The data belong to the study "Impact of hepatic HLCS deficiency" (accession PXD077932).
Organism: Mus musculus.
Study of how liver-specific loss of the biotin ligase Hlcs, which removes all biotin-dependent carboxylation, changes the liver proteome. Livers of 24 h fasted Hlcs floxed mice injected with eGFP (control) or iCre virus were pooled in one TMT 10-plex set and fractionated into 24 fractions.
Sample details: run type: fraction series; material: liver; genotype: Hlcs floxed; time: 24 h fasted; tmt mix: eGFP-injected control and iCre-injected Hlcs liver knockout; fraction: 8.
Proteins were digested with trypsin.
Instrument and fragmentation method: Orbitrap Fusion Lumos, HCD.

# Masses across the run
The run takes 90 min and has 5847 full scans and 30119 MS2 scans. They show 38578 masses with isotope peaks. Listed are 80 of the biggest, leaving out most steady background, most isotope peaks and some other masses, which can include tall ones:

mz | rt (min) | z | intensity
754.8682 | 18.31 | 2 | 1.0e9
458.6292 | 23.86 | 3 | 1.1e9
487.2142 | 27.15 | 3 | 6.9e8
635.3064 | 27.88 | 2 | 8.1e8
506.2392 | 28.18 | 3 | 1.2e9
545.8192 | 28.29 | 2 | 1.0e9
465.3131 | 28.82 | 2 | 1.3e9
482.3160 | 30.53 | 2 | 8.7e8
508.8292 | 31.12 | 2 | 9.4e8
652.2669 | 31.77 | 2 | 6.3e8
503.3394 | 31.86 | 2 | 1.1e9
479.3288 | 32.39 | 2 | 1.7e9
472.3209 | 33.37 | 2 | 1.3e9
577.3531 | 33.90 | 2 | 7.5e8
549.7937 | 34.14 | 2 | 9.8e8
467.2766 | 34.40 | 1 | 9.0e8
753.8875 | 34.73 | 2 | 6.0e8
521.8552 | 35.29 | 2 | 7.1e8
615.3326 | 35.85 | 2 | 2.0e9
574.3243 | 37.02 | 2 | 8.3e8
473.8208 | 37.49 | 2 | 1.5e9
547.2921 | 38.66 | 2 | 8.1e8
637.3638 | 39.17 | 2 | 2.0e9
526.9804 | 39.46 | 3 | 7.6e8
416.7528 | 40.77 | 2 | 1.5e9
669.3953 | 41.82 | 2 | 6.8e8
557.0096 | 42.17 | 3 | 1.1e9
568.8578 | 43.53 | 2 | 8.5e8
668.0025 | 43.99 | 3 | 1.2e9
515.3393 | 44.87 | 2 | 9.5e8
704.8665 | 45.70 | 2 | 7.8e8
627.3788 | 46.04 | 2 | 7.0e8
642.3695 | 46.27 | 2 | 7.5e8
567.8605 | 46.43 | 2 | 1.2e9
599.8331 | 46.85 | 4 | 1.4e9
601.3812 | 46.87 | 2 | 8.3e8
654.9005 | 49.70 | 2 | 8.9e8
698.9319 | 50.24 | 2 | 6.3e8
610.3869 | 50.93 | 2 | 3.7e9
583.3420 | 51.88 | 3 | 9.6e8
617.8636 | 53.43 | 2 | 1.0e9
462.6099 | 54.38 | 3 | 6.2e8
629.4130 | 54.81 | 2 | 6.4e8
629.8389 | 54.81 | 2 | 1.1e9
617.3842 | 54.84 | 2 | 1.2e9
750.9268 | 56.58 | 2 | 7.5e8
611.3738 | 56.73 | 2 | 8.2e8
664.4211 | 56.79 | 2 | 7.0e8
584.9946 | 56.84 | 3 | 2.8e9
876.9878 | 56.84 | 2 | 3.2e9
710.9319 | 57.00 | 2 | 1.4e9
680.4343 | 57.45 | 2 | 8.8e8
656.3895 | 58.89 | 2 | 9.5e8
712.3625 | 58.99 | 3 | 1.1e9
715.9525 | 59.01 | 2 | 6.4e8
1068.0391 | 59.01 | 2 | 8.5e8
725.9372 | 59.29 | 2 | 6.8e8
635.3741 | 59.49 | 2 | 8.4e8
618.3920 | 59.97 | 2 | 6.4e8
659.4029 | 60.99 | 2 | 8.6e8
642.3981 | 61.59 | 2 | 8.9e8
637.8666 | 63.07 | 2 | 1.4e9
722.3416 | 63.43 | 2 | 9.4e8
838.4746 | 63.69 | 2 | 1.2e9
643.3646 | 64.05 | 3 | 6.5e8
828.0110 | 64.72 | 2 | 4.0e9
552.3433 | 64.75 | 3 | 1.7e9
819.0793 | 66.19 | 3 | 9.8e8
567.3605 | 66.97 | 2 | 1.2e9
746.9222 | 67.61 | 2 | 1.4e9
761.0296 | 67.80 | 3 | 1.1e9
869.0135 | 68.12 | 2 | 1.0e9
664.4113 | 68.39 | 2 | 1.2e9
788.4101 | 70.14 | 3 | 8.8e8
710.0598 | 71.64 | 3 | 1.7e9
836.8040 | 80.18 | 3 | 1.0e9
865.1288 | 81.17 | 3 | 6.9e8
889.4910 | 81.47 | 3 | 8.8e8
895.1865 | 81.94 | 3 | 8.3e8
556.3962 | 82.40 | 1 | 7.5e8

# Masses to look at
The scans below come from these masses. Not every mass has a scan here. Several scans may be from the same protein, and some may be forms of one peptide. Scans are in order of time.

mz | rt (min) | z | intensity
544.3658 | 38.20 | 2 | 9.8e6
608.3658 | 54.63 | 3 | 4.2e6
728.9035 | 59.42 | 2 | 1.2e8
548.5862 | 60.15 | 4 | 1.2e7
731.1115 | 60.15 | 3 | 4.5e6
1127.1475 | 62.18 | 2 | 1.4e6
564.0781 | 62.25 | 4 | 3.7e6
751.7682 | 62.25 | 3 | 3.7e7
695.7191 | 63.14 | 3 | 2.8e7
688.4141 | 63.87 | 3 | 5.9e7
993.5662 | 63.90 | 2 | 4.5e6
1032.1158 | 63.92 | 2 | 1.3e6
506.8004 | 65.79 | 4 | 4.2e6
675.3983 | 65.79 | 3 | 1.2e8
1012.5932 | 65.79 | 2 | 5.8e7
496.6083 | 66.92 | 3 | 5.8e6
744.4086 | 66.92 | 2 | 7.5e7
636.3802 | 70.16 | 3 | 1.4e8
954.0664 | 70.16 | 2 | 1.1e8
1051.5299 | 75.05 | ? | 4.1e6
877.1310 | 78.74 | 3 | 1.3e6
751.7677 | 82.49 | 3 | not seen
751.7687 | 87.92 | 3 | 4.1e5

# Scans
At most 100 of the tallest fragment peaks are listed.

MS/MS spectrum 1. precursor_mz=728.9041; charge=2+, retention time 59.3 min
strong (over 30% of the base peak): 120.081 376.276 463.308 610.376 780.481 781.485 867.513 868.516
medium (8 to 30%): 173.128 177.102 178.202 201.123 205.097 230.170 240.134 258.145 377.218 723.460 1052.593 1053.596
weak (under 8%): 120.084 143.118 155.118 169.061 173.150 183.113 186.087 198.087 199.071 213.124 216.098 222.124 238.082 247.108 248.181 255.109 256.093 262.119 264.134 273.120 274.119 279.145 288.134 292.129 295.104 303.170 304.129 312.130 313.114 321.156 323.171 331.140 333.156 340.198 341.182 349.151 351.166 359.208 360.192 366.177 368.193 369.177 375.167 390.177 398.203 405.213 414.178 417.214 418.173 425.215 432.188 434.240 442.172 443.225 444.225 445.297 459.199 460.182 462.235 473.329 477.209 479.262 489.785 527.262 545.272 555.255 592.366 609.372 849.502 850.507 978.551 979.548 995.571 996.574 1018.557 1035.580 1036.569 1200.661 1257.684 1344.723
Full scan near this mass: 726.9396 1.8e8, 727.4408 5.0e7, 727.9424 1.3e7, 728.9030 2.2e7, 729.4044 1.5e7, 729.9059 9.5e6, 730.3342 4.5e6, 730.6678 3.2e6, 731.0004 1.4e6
Candidate: LSGFGQSGIFSK[+229.1629] (very strong)
Labelled peaks:
m/z 376.276: y1
m/z 463.308: y2
m/z 610.376: y3
m/z 723.460: y4
m/z 780.481: y5
m/z 867.513: y6
m/z 995.571: y7
m/z 1052.593: y8
m/z 201.123: b2
m/z 258.145: b3
m/z 405.213: b4
m/z 462.235: b5
m/z 445.297: y2-H2O
m/z 592.366: y3-H2O
m/z 849.502: y6-H2O
m/z 978.551: y7-NH3
m/z 183.113: b2-H2O
m/z 240.134: b3-H2O
m/z 444.225: b5-H2O
m/z 173.128: a2
m/z 377.218: a4
m/z 434.240: a5
m/z 177.102: int GF-CO
m/z 186.087: int GQ
m/z 198.087: int QS-H2O
m/z 205.097: int GF
m/z 216.098: int QS
m/z 255.109: int GQS-H2O
m/z 262.119: int GFG
m/z 273.120: int GQS
m/z 274.119: int SGF-H2O
m/z 292.129: int SGF
m/z 333.156: int FGQ
m/z 349.151: int SGFG
m/z 390.177: int GFGQ
m/z 120.081: imm(F)
m/z 230.170: intact tag

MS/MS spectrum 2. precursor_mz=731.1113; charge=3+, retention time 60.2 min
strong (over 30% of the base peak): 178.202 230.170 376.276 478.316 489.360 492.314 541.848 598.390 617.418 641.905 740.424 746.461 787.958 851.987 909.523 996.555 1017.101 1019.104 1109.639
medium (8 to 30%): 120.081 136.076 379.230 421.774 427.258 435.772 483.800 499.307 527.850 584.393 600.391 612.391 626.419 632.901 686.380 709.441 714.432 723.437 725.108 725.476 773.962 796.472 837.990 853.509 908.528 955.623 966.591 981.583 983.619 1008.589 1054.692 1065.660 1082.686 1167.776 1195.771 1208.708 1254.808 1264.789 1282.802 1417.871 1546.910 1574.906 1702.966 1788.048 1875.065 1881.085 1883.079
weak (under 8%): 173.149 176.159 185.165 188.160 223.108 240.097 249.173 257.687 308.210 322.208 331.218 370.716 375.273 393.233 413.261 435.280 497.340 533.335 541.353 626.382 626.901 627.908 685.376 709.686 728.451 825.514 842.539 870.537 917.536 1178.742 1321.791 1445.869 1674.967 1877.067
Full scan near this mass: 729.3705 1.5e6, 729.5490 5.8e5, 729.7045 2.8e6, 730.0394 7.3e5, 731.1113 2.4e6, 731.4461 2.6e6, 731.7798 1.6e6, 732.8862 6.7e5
Candidate: [+229.1629]-KRENILVLSYEQLK[+229.1629] (very strong)
Labelled peaks:
m/z 376.276: y1
m/z 489.360: y2
m/z 617.418: y3
m/z 746.461: y4
m/z 909.523: y5
m/z 996.555: y6
m/z 1109.639: y7
m/z 1208.708: y8
m/z 1321.791: y9
m/z 917.536: y13^2+
m/z 257.687: b2^2+
m/z 322.208: b3^2+
m/z 379.230: b4^2+
m/z 870.537: b5
m/z 435.772: b5^2+
m/z 983.619: b6
m/z 492.314: b6^2+
m/z 1082.686: b7
m/z 541.848: b7^2+
m/z 1195.771: b8
m/z 598.390: b8^2+
m/z 1282.802: b9
m/z 641.905: b9^2+
m/z 1445.869: b10
m/z 723.437: b10^2+
m/z 1574.906: b11
m/z 787.958: b11^2+
m/z 1702.966: b12
m/z 851.987: b12^2+
m/z 908.528: b13^2+
m/z 600.391: y3-NH3
m/z 728.451: y4-H2O
m/z 497.340: b2-NH3
m/z 249.173: b2-NH3^2+
m/z 626.382: b3-NH3
m/z 740.424: b4-NH3
m/z 370.716: b4-NH3^2+
m/z 853.509: b5-NH3
m/z 427.258: b5-NH3^2+
m/z 966.591: b6-NH3
m/z 483.800: b6-NH3^2+
m/z 1065.660: b7-NH3
m/z 533.335: b7-NH3^2+
m/z 1178.742: b8-NH3
m/z 1264.789: b9-H2O
m/z 632.901: b9-H2O^2+
m/z 714.432: b10-H2O^2+
m/z 842.539: a5
m/z 955.623: a6
m/z 1054.692: a7
m/z 1167.776: a8
m/z 1254.808: a9
m/z 1417.871: a10
m/z 1546.910: a11
m/z 1674.967: a12
m/z 725.108: precursor-H2O^3+
m/z 136.076: imm(Y)
m/z 230.170: intact tag

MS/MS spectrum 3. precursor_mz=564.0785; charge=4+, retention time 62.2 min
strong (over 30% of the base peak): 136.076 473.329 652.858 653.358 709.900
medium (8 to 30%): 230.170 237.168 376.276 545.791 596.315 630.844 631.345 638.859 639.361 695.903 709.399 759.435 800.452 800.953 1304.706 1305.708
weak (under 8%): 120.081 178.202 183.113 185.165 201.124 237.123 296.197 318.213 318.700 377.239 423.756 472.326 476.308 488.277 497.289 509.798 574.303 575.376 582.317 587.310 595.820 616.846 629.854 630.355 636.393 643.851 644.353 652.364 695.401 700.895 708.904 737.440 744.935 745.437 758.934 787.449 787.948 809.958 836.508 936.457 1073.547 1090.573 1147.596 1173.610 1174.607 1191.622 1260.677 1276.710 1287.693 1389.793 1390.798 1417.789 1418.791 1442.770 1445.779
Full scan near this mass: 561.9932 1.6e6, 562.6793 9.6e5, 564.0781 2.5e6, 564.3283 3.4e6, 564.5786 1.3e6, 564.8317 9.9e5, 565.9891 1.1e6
Candidate: [+229.1629]-FVVRDEDTIIVTYPK[+229.1629] (very strong)
Labelled peaks:
m/z 376.276: y1
m/z 473.329: y2
m/z 237.168: y2^2+
m/z 636.393: y3
m/z 318.700: y3^2+
m/z 737.440: y4
m/z 836.508: y5
m/z 377.239: b1
m/z 476.308: b2
m/z 575.376: b3
m/z 423.756: b5^2+
m/z 488.277: b6^2+
m/z 1090.573: b7
m/z 545.791: b7^2+
m/z 1191.622: b8
m/z 596.315: b8^2+
m/z 1304.706: b9
m/z 652.858: b9^2+
m/z 1417.789: b10
m/z 709.399: b10^2+
m/z 758.934: b11^2+
m/z 1389.793: y10-H2O
m/z 695.401: y10-H2O^2+
m/z 1073.547: b7-NH3
m/z 1173.610: b8-H2O
m/z 587.310: b8-H2O^2+
m/z 643.851: b9-H2O^2+
m/z 800.452: b12-H2O^2+
m/z 1276.710: a9
m/z 183.113: int VT-H2O
m/z 201.124: int VT
m/z 120.081: imm(F)
m/z 136.076: imm(Y)
m/z 230.170: intact tag
m/z 644.353: b9-H2O^2+ M+1
m/z 653.358: b9^2+ M+1
m/z 695.903: y10-H2O^2+ M+1
m/z 709.900: b10^2+ M+1
m/z 1305.708: b9 M+1
m/z 1390.798: y10-H2O M+1
m/z 1418.791: b10 M+1

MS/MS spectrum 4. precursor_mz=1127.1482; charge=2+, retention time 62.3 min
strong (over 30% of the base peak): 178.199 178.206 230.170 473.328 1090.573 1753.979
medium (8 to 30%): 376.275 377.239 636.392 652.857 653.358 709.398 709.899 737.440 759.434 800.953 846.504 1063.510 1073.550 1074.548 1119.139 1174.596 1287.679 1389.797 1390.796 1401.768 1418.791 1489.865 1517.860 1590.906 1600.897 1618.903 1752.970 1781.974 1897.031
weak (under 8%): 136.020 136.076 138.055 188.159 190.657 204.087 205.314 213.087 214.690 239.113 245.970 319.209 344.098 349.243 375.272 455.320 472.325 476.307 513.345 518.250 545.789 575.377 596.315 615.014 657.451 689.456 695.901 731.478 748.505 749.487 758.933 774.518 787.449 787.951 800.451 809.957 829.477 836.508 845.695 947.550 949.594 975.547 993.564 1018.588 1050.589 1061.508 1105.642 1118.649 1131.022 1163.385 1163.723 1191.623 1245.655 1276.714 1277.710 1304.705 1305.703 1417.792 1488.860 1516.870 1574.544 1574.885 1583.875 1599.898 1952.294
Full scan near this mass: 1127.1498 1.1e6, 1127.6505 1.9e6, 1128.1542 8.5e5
The same neutral mass as scan 3, in a different charge state and at about the same time. Shared peaks include scan 3's b10, b10^2+, b11^2+, y1, y2, y3, y4 and y5.
Candidate: [+229.1629]-FVVRDEDTIIVTYPK[+229.1629] (very strong)
Labelled peaks:
m/z 376.275: y1
m/z 473.328: y2
m/z 636.392: y3
m/z 737.440: y4
m/z 836.508: y5
m/z 949.594: y6
m/z 1163.723: y8
m/z 377.239: b1
m/z 476.307: b2
m/z 575.377: b3
m/z 731.478: b4
m/z 846.504: b5
m/z 975.547: b6
m/z 1090.573: b7
m/z 545.789: b7^2+
m/z 1191.623: b8
m/z 596.315: b8^2+
m/z 1304.705: b9
m/z 652.857: b9^2+
m/z 1417.792: b10
m/z 709.398: b10^2+
m/z 1516.870: b11
m/z 758.933: b11^2+
m/z 455.320: y2-H2O
m/z 829.477: b5-NH3
m/z 1073.550: b7-NH3
m/z 1174.596: b8-NH3
m/z 1287.679: b9-NH3
m/z 1599.898: b12-H2O
m/z 800.451: b12-H2O^2+
m/z 349.243: a1
m/z 947.550: a6
m/z 1276.714: a9
m/z 1389.797: a10
m/z 1488.860: a11
m/z 136.076: imm(Y)
m/z 230.170: intact tag
m/z 653.358: b9^2+ M+1
m/z 709.899: b10^2+ M+1
m/z 759.434: b11^2+ M+1
m/z 1074.548: b7-NH3 M+1
m/z 1277.710: a9 M+1
m/z 1305.703: b9 M+1
m/z 1390.796: a10 M+1
m/z 1418.791: b10 M+1

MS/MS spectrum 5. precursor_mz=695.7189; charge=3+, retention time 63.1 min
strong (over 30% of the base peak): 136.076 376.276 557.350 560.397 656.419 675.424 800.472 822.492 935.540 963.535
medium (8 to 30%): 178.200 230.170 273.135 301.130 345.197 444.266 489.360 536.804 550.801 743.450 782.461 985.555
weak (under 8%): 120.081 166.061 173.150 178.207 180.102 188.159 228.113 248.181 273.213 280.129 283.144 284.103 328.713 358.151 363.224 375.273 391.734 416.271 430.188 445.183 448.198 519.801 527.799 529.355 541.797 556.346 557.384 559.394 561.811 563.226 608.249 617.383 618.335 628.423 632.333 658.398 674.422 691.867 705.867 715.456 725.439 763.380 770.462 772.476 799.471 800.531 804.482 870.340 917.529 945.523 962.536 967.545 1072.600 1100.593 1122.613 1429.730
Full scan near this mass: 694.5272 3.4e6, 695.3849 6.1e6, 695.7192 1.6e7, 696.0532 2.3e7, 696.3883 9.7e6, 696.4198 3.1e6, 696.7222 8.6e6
Candidate: [+229.1629]-DVLVSGYHYFN[+0.9840]ALK[+229.1629] (very strong)
Labelled peaks:
m/z 376.276: y1
m/z 489.360: y2
m/z 560.397: y3
m/z 675.424: y4
m/z 822.492: y5
m/z 985.555: y6
m/z 1122.613: y7
m/z 561.811: y7^2+
m/z 1429.730: y10
m/z 345.197: b1
m/z 444.266: b2
m/z 557.350: b3
m/z 656.419: b4
m/z 743.450: b5
m/z 800.472: b6
m/z 963.535: b7
m/z 1100.593: b8
m/z 550.801: b8^2+
m/z 632.333: b9^2+
m/z 705.867: b10^2+
m/z 763.380: b11^2+
m/z 658.398: y4-NH3
m/z 725.439: b5-H2O
m/z 782.461: b6-H2O
m/z 945.523: b7-H2O
m/z 541.797: b8-H2O^2+
m/z 416.271: a2
m/z 529.355: a3
m/z 628.423: a4
m/z 715.456: a5
m/z 772.476: a6
m/z 935.540: a7
m/z 1072.600: a8
m/z 273.135: int YH-CO
m/z 301.130: int YH
m/z 358.151: int GYH
m/z 445.183: int SGYH
m/z 448.198: int HYF
m/z 563.226: int HYFN[+0.9840]
m/z 120.081: imm(F)
m/z 136.076: imm(Y)
m/z 230.170: intact tag

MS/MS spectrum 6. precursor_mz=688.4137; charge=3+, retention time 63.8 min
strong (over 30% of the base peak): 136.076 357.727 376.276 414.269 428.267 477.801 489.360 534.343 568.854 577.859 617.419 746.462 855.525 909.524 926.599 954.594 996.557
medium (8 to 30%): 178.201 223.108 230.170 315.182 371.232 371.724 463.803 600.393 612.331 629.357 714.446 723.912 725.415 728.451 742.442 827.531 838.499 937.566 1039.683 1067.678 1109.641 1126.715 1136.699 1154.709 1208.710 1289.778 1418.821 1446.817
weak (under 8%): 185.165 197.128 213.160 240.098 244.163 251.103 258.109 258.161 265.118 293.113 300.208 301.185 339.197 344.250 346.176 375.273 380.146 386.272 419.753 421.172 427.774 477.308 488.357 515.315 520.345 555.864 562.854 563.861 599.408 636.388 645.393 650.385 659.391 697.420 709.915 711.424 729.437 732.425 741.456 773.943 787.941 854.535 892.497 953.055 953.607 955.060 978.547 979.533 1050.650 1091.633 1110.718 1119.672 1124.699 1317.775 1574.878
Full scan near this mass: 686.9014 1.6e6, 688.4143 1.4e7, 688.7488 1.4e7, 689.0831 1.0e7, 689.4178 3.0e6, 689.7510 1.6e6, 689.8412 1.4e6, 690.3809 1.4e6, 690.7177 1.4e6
Compared with scan 2, the neutral mass is about 128.09 Da lighter. Shared peaks include that scan's y1, y2, y3, y4, y5, y6, y7 and y8. Shifted by that mass, divided by the ion's charge: scan 2's b3^2+ to 258.161 (b2^2+ here), b4^2+ to 315.182 (b3^2+ here), b5 to 742.442 (b4 here), b5^2+ to 371.724 (b4^2+ here), b6 to 855.525 (b5 here).
Candidate: [+229.1629]-RENILVLSYEQLK[+229.1629] (very strong)
Labelled peaks:
m/z 376.276: y1
m/z 489.360: y2
m/z 617.419: y3
m/z 746.462: y4
m/z 909.524: y5
m/z 996.557: y6
m/z 1109.641: y7
m/z 1208.710: y8
m/z 386.272: b1
m/z 515.315: b2
m/z 258.161: b2^2+
m/z 629.357: b3
m/z 315.182: b3^2+
m/z 742.442: b4
m/z 371.724: b4^2+
m/z 855.525: b5
m/z 428.267: b5^2+
m/z 954.594: b6
m/z 477.801: b6^2+
m/z 1067.678: b7
m/z 534.343: b7^2+
m/z 1154.709: b8
m/z 577.859: b8^2+
m/z 1317.775: b9
m/z 659.391: b9^2+
m/z 1446.817: b10
m/z 723.912: b10^2+
m/z 1574.878: b11
m/z 787.941: b11^2+
m/z 599.408: y3-H2O
m/z 600.393: y3-NH3
m/z 728.451: y4-H2O
m/z 729.437: y4-NH3
m/z 892.497: y5-NH3
m/z 978.547: y6-H2O
m/z 979.533: y6-NH3
m/z 1091.633: y7-H2O
m/z 612.331: b3-NH3
m/z 725.415: b4-NH3
m/z 838.499: b5-NH3
m/z 419.753: b5-NH3^2+
m/z 937.566: b6-NH3
m/z 1050.650: b7-NH3
m/z 1136.699: b8-H2O
m/z 568.854: b8-H2O^2+
m/z 650.385: b9-H2O^2+
m/z 714.446: a4
m/z 827.531: a5
m/z 926.599: a6
m/z 1039.683: a7
m/z 1126.715: a8
m/z 1289.778: a9
m/z 1418.821: a10
m/z 185.165: int LV-CO
m/z 213.160: int LV
m/z 223.108: int SY-CO
m/z 240.098: int EQ-H2O
m/z 251.103: int SY
m/z 258.109: int EQ
m/z 265.118: int YE-CO
m/z 293.113: int YE
m/z 380.146: int SYE
m/z 421.172: int YEQ
m/z 136.076: imm(Y)
m/z 230.170: intact tag

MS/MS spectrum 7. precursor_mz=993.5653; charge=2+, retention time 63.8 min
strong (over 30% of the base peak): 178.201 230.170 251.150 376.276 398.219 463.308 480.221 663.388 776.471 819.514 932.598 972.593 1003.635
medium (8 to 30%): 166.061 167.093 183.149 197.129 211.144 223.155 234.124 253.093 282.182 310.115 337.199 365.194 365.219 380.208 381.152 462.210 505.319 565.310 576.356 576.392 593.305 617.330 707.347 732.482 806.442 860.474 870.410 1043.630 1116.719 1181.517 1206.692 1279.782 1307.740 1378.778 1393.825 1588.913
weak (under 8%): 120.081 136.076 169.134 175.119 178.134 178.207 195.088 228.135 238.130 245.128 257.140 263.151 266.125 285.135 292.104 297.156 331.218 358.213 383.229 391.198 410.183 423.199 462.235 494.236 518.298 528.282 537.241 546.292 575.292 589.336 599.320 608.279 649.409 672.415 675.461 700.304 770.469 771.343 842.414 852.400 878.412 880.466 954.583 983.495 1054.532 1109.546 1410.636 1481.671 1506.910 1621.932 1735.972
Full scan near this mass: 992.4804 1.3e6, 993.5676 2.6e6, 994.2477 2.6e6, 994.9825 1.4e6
Candidate: VAGHDINYLALSGVLSK[+229.1629] (very strong)
Labelled peaks:
m/z 376.276: y1
m/z 463.308: y2
m/z 576.392: y3
m/z 675.461: y4
m/z 732.482: y5
m/z 819.514: y6
m/z 932.598: y7
m/z 1003.635: y8
m/z 1116.719: y9
m/z 1279.782: y10
m/z 1393.825: y11
m/z 1506.910: y12
m/z 1621.932: y13
m/z 228.135: b3
m/z 365.194: b4
m/z 480.221: b5
m/z 593.305: b6
m/z 707.347: b7
m/z 870.410: b8
m/z 983.495: b9
m/z 1054.532: b10
m/z 462.210: b5-H2O
m/z 575.292: b6-H2O
m/z 852.400: b8-H2O
m/z 337.199: a4
m/z 565.310: a6
m/z 842.414: a8
m/z 266.125: int AGH
m/z 310.115: int GHD
m/z 381.152: int AGHD
m/z 391.198: int INY
m/z 423.199: int GHDI
m/z 462.235: int NYLA
m/z 136.076: imm(Y)
m/z 230.170: intact tag

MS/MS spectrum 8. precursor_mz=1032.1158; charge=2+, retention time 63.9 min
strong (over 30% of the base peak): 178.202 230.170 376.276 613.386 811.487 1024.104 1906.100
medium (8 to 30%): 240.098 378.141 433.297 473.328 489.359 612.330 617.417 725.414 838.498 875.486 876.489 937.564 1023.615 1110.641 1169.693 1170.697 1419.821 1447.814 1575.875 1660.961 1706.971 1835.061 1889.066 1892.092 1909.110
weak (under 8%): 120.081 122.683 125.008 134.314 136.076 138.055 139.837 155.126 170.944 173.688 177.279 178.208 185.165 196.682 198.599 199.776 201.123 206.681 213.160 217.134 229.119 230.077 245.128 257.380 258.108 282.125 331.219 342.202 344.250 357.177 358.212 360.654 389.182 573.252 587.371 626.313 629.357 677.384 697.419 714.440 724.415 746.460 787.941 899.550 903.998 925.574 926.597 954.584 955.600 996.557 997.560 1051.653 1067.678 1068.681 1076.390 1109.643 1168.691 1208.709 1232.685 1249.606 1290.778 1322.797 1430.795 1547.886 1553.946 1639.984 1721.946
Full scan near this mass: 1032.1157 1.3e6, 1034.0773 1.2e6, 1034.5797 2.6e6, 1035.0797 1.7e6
The same neutral mass as scan 6, at another charge and at about the same time. Recurring here: that scan's b11^2+, y1, y2, y3, y4, y6, y7 and y8.
Candidate: [+229.1629]-RENILVLSYEQLK[+229.1629] (very strong)
Labelled peaks:
m/z 376.276: y1
m/z 489.359: y2
m/z 617.417: y3
m/z 746.460: y4
m/z 996.557: y6
m/z 1109.643: y7
m/z 1208.709: y8
m/z 629.357: b3
m/z 1067.678: b7
m/z 787.941: b11^2+
m/z 612.330: b3-NH3
m/z 725.414: b4-NH3
m/z 838.498: b5-NH3
m/z 937.564: b6-NH3
m/z 136.076: imm(Y)
m/z 230.170: intact tag
m/z 1068.681: b7 M+1
m/z 1110.641: y7 M+1

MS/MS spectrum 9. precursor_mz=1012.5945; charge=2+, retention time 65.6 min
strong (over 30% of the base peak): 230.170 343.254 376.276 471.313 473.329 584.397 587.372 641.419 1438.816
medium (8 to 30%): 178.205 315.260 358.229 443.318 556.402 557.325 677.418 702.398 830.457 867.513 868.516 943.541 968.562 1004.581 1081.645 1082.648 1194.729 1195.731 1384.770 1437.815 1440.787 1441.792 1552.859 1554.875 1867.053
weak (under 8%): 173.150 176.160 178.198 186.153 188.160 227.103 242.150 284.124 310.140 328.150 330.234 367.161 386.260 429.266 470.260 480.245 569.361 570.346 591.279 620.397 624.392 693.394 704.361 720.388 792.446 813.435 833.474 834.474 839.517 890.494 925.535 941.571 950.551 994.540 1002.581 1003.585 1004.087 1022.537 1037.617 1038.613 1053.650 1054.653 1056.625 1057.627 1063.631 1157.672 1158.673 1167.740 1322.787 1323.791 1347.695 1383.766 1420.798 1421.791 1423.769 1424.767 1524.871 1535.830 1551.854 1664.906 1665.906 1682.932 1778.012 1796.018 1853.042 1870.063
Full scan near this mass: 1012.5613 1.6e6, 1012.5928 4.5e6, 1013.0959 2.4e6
Candidate: [+229.1629]-LQLGPETLLQDNPK[+229.1629] (very strong)
Labelled peaks:
m/z 376.276: y1
m/z 473.329: y2
m/z 587.372: y3
m/z 702.398: y4
m/z 830.457: y5
m/z 943.541: y6
m/z 1056.625: y7
m/z 1157.672: y8
m/z 1383.766: y10
m/z 1440.787: y11
m/z 343.254: b1
m/z 471.313: b2
m/z 584.397: b3
m/z 641.419: b4
m/z 867.513: b6
m/z 968.562: b7
m/z 1081.645: b8
m/z 1194.729: b9
m/z 1322.787: b10
m/z 1437.815: b11
m/z 1551.854: b12
m/z 569.361: y3-H2O
m/z 570.346: y3-NH3
m/z 813.435: y5-NH3
m/z 925.535: y6-H2O
m/z 1038.613: y7-H2O
m/z 1423.769: y11-NH3
m/z 1664.906: y13-NH3
m/z 624.392: b4-NH3
m/z 950.551: b7-H2O
m/z 1063.631: b8-H2O
m/z 1420.798: b11-NH3
m/z 315.260: a1
m/z 443.318: a2
m/z 556.402: a3
m/z 839.517: a6
m/z 1053.650: a8
m/z 1003.585: precursor-H2O^2+
m/z 1004.087: precursor-NH3^2+
m/z 227.103: int PE
m/z 242.150: int QL
m/z 284.124: int GPE
m/z 310.140: int PET-H2O
m/z 328.150: int PET
m/z 470.260: int LLQD
m/z 230.170: intact tag
m/z 868.516: b6 M+1
m/z 1004.581: precursor-NH3^2+ M+1
m/z 1054.653: a8 M+1
m/z 1057.627: y7 M+1
m/z 1158.673: y8 M+1
m/z 1421.791: b11-NH3 M+1
m/z 1665.906: y13-NH3 M+1

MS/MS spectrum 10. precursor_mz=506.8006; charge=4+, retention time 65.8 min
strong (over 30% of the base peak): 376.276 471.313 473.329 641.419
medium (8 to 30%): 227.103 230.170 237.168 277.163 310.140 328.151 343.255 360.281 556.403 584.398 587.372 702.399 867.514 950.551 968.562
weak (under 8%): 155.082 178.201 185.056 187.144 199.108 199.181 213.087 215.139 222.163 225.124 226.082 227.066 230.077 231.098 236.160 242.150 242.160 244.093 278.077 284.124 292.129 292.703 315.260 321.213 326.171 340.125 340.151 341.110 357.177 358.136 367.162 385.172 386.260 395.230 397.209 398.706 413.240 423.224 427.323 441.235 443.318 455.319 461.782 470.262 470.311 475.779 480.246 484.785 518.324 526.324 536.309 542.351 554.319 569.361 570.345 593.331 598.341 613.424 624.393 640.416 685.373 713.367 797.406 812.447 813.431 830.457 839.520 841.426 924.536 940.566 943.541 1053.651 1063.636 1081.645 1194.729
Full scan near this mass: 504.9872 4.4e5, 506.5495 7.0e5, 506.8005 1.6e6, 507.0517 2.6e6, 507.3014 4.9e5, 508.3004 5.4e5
The same neutral mass as scan 9, at another charge and at about the same time. Shared peaks include that scan's b8, b9, y1, y2, y3, y4, y5 and y6.
Candidate: [+229.1629]-LQLGPETLLQDNPK[+229.1629] (very strong)
Labelled peaks:
m/z 376.276: y1
m/z 473.329: y2
m/z 237.168: y2^2+
m/z 587.372: y3
m/z 702.399: y4
m/z 830.457: y5
m/z 943.541: y6
m/z 343.255: b1
m/z 471.313: b2
m/z 584.398: b3
m/z 641.419: b4
m/z 867.514: b6
m/z 968.562: b7
m/z 1081.645: b8
m/z 1194.729: b9
m/z 455.319: y2-H2O
m/z 569.361: y3-H2O
m/z 570.345: y3-NH3
m/z 685.373: y4-NH3
m/z 812.447: y5-H2O
m/z 813.431: y5-NH3
m/z 624.393: b4-NH3
m/z 950.551: b7-H2O
m/z 1063.636: b8-H2O
m/z 315.260: a1
m/z 443.318: a2
m/z 556.403: a3
m/z 613.424: a4
m/z 839.520: a6
m/z 940.566: a7
m/z 1053.651: a8
m/z 155.082: int GP
m/z 187.144: int TL-CO
m/z 199.108: int PE-CO
m/z 213.087: int ET-H2O
m/z 215.139: int TL
m/z 227.103: int PE
m/z 230.077: int DN
m/z 231.098: int ET
m/z 242.150: int QL
m/z 244.093: int QD
m/z 284.124: int GPE
m/z 310.140: int PET-H2O
m/z 328.151: int PET
m/z 357.177: int LQD
m/z 358.136: int QDN
m/z 385.172: int GPET
m/z 397.209: int LGPE
m/z 441.235: int PETL
m/z 470.262: int LLQD
m/z 554.319: int PETLL
m/z 230.170: intact tag

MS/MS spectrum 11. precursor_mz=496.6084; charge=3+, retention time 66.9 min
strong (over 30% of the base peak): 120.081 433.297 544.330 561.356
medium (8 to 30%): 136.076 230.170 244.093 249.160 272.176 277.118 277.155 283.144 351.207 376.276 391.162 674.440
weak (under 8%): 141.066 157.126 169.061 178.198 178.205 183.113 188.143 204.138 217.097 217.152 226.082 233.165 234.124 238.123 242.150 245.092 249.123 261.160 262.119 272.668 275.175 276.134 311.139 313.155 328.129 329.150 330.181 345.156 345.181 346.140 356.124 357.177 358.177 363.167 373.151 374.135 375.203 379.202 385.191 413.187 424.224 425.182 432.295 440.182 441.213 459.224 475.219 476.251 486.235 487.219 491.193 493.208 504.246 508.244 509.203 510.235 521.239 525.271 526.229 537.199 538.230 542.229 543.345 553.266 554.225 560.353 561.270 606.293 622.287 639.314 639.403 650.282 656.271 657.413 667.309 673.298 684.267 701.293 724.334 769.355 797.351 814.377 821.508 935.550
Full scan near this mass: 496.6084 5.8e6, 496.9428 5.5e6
Candidate: IYFENFLQGK[+229.1629] (very strong)
Labelled peaks:
m/z 376.276: y1
m/z 433.297: y2
m/z 217.152: y2^2+
m/z 561.356: y3
m/z 674.440: y4
m/z 821.508: y5
m/z 935.550: y6
m/z 277.155: b2
m/z 424.224: b3
m/z 553.266: b4
m/z 667.309: b5
m/z 814.377: b6
m/z 543.345: y3-H2O
m/z 544.330: y3-NH3
m/z 272.668: y3-NH3^2+
m/z 657.413: y4-NH3
m/z 650.282: b5-NH3
m/z 797.351: b6-NH3
m/z 249.160: a2
m/z 525.271: a4
m/z 639.314: a5
m/z 226.082: int EN-H2O
m/z 233.165: int FL-CO
m/z 234.124: int NF-CO
m/z 242.150: int LQ
m/z 244.093: int EN
m/z 249.123: int FE-CO
m/z 261.160: int FL
m/z 262.119: int NF
m/z 277.118: int FE
m/z 283.144: int YF-CO
m/z 311.139: int YF
m/z 373.151: int FEN-H2O
m/z 375.203: int NFL
m/z 391.162: int FEN
m/z 440.182: int YFE
m/z 504.246: int ENFL
m/z 538.230: int FENF
m/z 554.225: int YFEN
m/z 120.081: imm(F)
m/z 136.076: imm(Y)
m/z 230.170: intact tag

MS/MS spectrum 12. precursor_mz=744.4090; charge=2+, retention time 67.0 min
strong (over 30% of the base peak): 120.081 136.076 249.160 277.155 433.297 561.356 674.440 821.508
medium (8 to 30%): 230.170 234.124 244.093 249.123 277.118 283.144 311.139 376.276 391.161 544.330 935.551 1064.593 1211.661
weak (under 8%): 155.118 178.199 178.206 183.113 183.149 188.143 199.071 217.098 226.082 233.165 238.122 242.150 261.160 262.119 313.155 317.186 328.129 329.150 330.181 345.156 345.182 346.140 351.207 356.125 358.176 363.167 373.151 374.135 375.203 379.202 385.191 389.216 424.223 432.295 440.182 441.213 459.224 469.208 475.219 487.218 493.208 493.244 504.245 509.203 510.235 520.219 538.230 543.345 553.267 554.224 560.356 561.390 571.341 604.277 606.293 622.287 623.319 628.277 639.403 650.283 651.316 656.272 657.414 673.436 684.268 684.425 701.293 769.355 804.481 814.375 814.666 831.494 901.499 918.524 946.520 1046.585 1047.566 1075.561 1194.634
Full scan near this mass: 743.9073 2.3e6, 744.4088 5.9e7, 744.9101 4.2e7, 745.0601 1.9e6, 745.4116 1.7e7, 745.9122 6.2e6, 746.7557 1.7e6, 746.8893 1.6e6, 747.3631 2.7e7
Same neutral mass as scan 11, at another charge and at about the same time. Recurring here: scan 11's b4, b6, y1, y2, y3, y4, y5 and y6.
Candidate: IYFENFLQGK[+229.1629] (very strong)
Labelled peaks:
m/z 376.276: y1
m/z 433.297: y2
m/z 561.356: y3
m/z 674.440: y4
m/z 821.508: y5
m/z 935.551: y6
m/z 1064.593: y7
m/z 1211.661: y8
m/z 277.155: b2
m/z 424.223: b3
m/z 553.267: b4
m/z 814.375: b6
m/z 543.345: y3-H2O
m/z 544.330: y3-NH3
m/z 657.414: y4-NH3
m/z 804.481: y5-NH3
m/z 918.524: y6-NH3
m/z 1046.585: y7-H2O
m/z 1047.566: y7-NH3
m/z 1194.634: y8-NH3
m/z 650.283: b5-NH3
m/z 249.160: a2
m/z 226.082: int EN-H2O
m/z 233.165: int FL-CO
m/z 234.124: int NF-CO
m/z 242.150: int LQ
m/z 244.093: int EN
m/z 249.123: int FE-CO
m/z 261.160: int FL
m/z 262.119: int NF
m/z 277.118: int FE
m/z 283.144: int YF-CO
m/z 311.139: int YF
m/z 373.151: int FEN-H2O
m/z 375.203: int NFL
m/z 389.216: int FLQ
m/z 391.161: int FEN
m/z 440.182: int YFE
m/z 504.245: int ENFL
m/z 538.230: int FENF
m/z 554.224: int YFEN
m/z 120.081: imm(F)
m/z 136.076: imm(Y)
m/z 230.170: intact tag

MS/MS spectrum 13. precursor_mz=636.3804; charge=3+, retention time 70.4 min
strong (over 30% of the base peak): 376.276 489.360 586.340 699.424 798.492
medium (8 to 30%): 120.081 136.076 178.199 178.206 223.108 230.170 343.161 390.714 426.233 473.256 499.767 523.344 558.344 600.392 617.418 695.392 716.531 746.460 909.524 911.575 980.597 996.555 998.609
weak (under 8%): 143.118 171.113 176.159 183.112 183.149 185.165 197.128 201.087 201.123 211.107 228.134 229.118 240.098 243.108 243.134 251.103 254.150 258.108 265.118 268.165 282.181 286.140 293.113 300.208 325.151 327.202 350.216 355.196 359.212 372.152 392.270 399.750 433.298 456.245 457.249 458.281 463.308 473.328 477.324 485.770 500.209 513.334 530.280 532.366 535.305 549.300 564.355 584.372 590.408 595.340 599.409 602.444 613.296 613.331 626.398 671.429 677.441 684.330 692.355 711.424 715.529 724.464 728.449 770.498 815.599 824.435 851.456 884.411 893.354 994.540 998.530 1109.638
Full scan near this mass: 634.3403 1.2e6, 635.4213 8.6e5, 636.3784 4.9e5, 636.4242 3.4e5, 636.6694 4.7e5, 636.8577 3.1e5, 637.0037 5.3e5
Compared with scan 8, this peptide measures about 156.10 Da lighter. Recurring here: that scan's y1, y2, y3, y4, y6 and y7. Shifted by that mass: scan 8's b3 to 473.256 (b2 here), b7 to 911.575 (b6 here).
Candidate: [+229.1629]-ENILVLSYEQLK[+229.1629] (very strong)
Labelled peaks:
m/z 376.276: y1
m/z 489.360: y2
m/z 617.418: y3
m/z 746.460: y4
m/z 909.524: y5
m/z 996.555: y6
m/z 1109.638: y7
m/z 359.212: b1
m/z 473.256: b2
m/z 586.340: b3
m/z 699.424: b4
m/z 798.492: b5
m/z 911.575: b6
m/z 998.609: b7
m/z 599.409: y3-H2O
m/z 600.392: y3-NH3
m/z 728.449: y4-H2O
m/z 980.597: b7-H2O
m/z 558.344: a3
m/z 671.429: a4
m/z 770.498: a5
m/z 183.112: int LS-H2O
m/z 201.123: int LS
m/z 223.108: int SY-CO
m/z 228.134: int NI
m/z 240.098: int EQ-H2O
m/z 251.103: int SY
m/z 258.108: int EQ
m/z 265.118: int YE-CO
m/z 293.113: int YE
m/z 136.076: imm(Y)
m/z 230.170: intact tag

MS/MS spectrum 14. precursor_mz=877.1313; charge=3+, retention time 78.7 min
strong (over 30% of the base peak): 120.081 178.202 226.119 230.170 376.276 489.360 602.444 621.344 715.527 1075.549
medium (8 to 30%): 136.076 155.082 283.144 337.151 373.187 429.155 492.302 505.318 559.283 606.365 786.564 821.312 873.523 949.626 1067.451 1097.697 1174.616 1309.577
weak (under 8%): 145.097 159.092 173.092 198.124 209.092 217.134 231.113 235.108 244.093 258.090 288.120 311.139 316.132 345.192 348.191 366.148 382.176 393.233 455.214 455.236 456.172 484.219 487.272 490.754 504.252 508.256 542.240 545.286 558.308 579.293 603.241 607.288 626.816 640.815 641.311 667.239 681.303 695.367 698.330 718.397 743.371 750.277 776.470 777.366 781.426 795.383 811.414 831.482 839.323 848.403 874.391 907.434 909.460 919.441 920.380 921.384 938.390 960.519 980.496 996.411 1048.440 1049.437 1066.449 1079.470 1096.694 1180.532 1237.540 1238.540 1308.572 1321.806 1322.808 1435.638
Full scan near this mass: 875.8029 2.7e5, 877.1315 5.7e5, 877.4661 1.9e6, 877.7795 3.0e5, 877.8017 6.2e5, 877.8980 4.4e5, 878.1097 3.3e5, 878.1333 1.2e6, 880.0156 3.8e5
Candidate: TADGEFM[+15.9949]AVGAIEPQFYALLLK[+229.1629] (very strong)
Labelled peaks:
m/z 376.276: y1
m/z 489.360: y2
m/z 602.444: y3
m/z 715.527: y4
m/z 786.564: y5
m/z 949.626: y6
m/z 1096.694: y7
m/z 1321.806: y9
m/z 781.426: y19^3+
m/z 173.092: b2
m/z 288.120: b3
m/z 839.323: b8
m/z 938.390: b9
m/z 1066.449: b11
m/z 1308.572: b13
m/z 155.082: b2-H2O
m/z 456.172: b5-H2O
m/z 603.241: b6-H2O
m/z 750.277: b7-H2O
m/z 821.312: b8-H2O
m/z 874.391: b9-CH4SO
m/z 920.380: b9-H2O
m/z 1048.440: b11-H2O
m/z 145.097: a2
m/z 198.124: int PQ-CO
m/z 226.119: int PQ
m/z 235.108: int YA
m/z 244.093: int ADG
m/z 283.144: int FY-CO
m/z 311.139: int FY
m/z 348.191: int YAL
m/z 366.148: int FM[+15.9949]A
m/z 373.187: int PQF
m/z 382.176: int FYA
m/z 607.288: int PQFYA
m/z 120.081: imm(F)
m/z 136.076: imm(Y)
m/z 230.170: intact tag
m/z 1049.437: b11-H2O M+1
m/z 1067.451: b11 M+1
m/z 1322.808: y9 M+1

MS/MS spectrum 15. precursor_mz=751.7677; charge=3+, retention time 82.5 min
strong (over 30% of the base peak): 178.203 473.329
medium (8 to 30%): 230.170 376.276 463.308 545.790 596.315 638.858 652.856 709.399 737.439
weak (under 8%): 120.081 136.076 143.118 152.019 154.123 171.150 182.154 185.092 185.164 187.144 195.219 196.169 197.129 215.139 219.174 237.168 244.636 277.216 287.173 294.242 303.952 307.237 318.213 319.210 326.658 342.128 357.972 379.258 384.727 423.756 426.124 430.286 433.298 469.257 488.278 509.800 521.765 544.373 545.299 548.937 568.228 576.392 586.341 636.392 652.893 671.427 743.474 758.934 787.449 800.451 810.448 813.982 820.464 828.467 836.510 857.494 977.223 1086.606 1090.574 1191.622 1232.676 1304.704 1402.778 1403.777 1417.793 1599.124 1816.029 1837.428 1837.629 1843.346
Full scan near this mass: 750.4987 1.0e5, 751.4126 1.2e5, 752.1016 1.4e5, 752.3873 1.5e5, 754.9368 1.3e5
Same neutral mass as scan 4, in a different charge state, but 20 min later. Recurring here: that scan's b10, b10^2+, b11^2+, y1, y2, y3, y4 and y5.
Candidate: [+229.1629]-FVVRDEDTIIVTYPK[+229.1629] (very strong)
Labelled peaks:
m/z 376.276: y1
m/z 473.329: y2
m/z 237.168: y2^2+
m/z 636.392: y3
m/z 737.439: y4
m/z 836.510: y5
m/z 423.756: b5^2+
m/z 488.278: b6^2+
m/z 1090.574: b7
m/z 545.790: b7^2+
m/z 1191.622: b8
m/z 596.315: b8^2+
m/z 1304.704: b9
m/z 652.856: b9^2+
m/z 1417.793: b10
m/z 709.399: b10^2+
m/z 758.934: b11^2+
m/z 800.451: b12-H2O^2+
m/z 120.081: imm(F)
m/z 136.076: imm(Y)
m/z 230.170: intact tag

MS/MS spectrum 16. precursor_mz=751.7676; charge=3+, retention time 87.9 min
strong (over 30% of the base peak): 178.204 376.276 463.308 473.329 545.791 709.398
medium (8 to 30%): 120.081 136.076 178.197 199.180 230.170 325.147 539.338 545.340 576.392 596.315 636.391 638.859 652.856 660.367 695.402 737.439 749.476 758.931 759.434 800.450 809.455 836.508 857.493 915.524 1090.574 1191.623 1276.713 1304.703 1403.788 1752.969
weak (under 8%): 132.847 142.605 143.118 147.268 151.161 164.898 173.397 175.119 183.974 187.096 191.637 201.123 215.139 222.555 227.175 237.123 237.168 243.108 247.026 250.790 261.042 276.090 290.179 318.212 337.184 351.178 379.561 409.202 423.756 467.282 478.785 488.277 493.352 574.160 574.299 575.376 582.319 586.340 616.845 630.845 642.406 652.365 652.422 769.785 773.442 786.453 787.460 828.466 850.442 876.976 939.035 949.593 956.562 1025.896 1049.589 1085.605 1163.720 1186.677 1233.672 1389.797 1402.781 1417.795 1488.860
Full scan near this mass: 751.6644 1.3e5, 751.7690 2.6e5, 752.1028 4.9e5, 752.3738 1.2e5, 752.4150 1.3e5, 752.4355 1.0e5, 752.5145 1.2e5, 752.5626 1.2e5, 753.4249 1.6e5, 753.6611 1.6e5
Same precursor as scan 15, but 5 min later. Recurring here: that scan's b10^2+, b11^2+, y1, y2, y2^2+, y3, y4 and y5.
Candidate: [+229.1629]-FVVRDEDTIIVTYPK[+229.1629] (very strong)
Labelled peaks:
m/z 376.276: y1
m/z 473.329: y2
m/z 237.168: y2^2+
m/z 636.391: y3
m/z 737.439: y4
m/z 836.508: y5
m/z 949.593: y6
m/z 1163.720: y8
m/z 939.035: y14^2+
m/z 575.376: b3
m/z 423.756: b5^2+
m/z 488.277: b6^2+
m/z 1090.574: b7
m/z 545.791: b7^2+
m/z 1191.623: b8
m/z 596.315: b8^2+
m/z 1304.703: b9
m/z 652.856: b9^2+
m/z 1417.795: b10
m/z 709.398: b10^2+
m/z 758.931: b11^2+
m/z 809.455: b12^2+
m/z 695.402: y10-H2O^2+
m/z 800.450: b12-H2O^2+
m/z 1276.713: a9
m/z 1389.797: a10
m/z 199.180: int II-CO
m/z 201.123: int VT
m/z 215.139: int TI
m/z 227.175: int II
m/z 120.081: imm(F)
m/z 136.076: imm(Y)
m/z 230.170: intact tag
m/z 759.434: b11^2+ M+1

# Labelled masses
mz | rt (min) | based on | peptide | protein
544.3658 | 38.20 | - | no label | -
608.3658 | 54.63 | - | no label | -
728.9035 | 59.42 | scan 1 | LSGFGQSGIFSK[+229.1629] | Amacr
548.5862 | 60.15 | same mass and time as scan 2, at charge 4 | [+229.1629]-KRENILVLSYEQLK[+229.1629] | Sult2a8
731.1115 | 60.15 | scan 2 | [+229.1629]-KRENILVLSYEQLK[+229.1629] | Sult2a8
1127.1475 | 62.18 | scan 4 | [+229.1629]-FVVRDEDTIIVTYPK[+229.1629] | Sult2a8
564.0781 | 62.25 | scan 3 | [+229.1629]-FVVRDEDTIIVTYPK[+229.1629] | Sult2a8
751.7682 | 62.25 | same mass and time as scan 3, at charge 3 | [+229.1629]-FVVRDEDTIIVTYPK[+229.1629] | Sult2a8
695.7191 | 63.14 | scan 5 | [+229.1629]-DVLVSGYHYFN[+0.9840]ALK[+229.1629] | Sult2a8
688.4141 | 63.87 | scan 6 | [+229.1629]-RENILVLSYEQLK[+229.1629] | Sult2a8
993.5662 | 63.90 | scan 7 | VAGHDINYLALSGVLSK[+229.1629] | Amacr
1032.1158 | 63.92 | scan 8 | [+229.1629]-RENILVLSYEQLK[+229.1629] | Sult2a8
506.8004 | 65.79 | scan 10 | [+229.1629]-LQLGPETLLQDNPK[+229.1629] | Amacr
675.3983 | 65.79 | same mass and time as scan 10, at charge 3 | [+229.1629]-LQLGPETLLQDNPK[+229.1629] | Amacr
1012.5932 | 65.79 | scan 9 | [+229.1629]-LQLGPETLLQDNPK[+229.1629] | Amacr
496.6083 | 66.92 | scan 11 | IYFENFLQGK[+229.1629] | Sult2a8
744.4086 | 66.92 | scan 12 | IYFENFLQGK[+229.1629] | Sult2a8
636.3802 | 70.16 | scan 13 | [+229.1629]-ENILVLSYEQLK[+229.1629] | Sult2a8
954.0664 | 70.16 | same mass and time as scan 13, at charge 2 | [+229.1629]-ENILVLSYEQLK[+229.1629] | Sult2a8
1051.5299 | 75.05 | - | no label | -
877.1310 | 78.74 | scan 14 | TADGEFM[+15.9949]AVGAIEPQFYALLLK[+229.1629] | Amacr
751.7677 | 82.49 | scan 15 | [+229.1629]-FVVRDEDTIIVTYPK[+229.1629] | Sult2a8
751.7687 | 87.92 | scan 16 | [+229.1629]-FVVRDEDTIIVTYPK[+229.1629] | Sult2a8

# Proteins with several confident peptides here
- Scans 1, 7, 9, 10 and 14: 4 peptides of Alpha-methylacyl-CoA racemase (Amacr, O09174). These scans cover residues 87-100, 106-134 and 224-245 of its 381 residues.
- Scans 2, 3, 4, 5, 6, 8, 11, 12, 13, 15 and 16: 6 peptides of Sulfotransferase 2A8 (Sult2a8, Q8BGL3). These scans cover residues 30-44, 125-138, 148-157 and 175-188 of its 282 residues.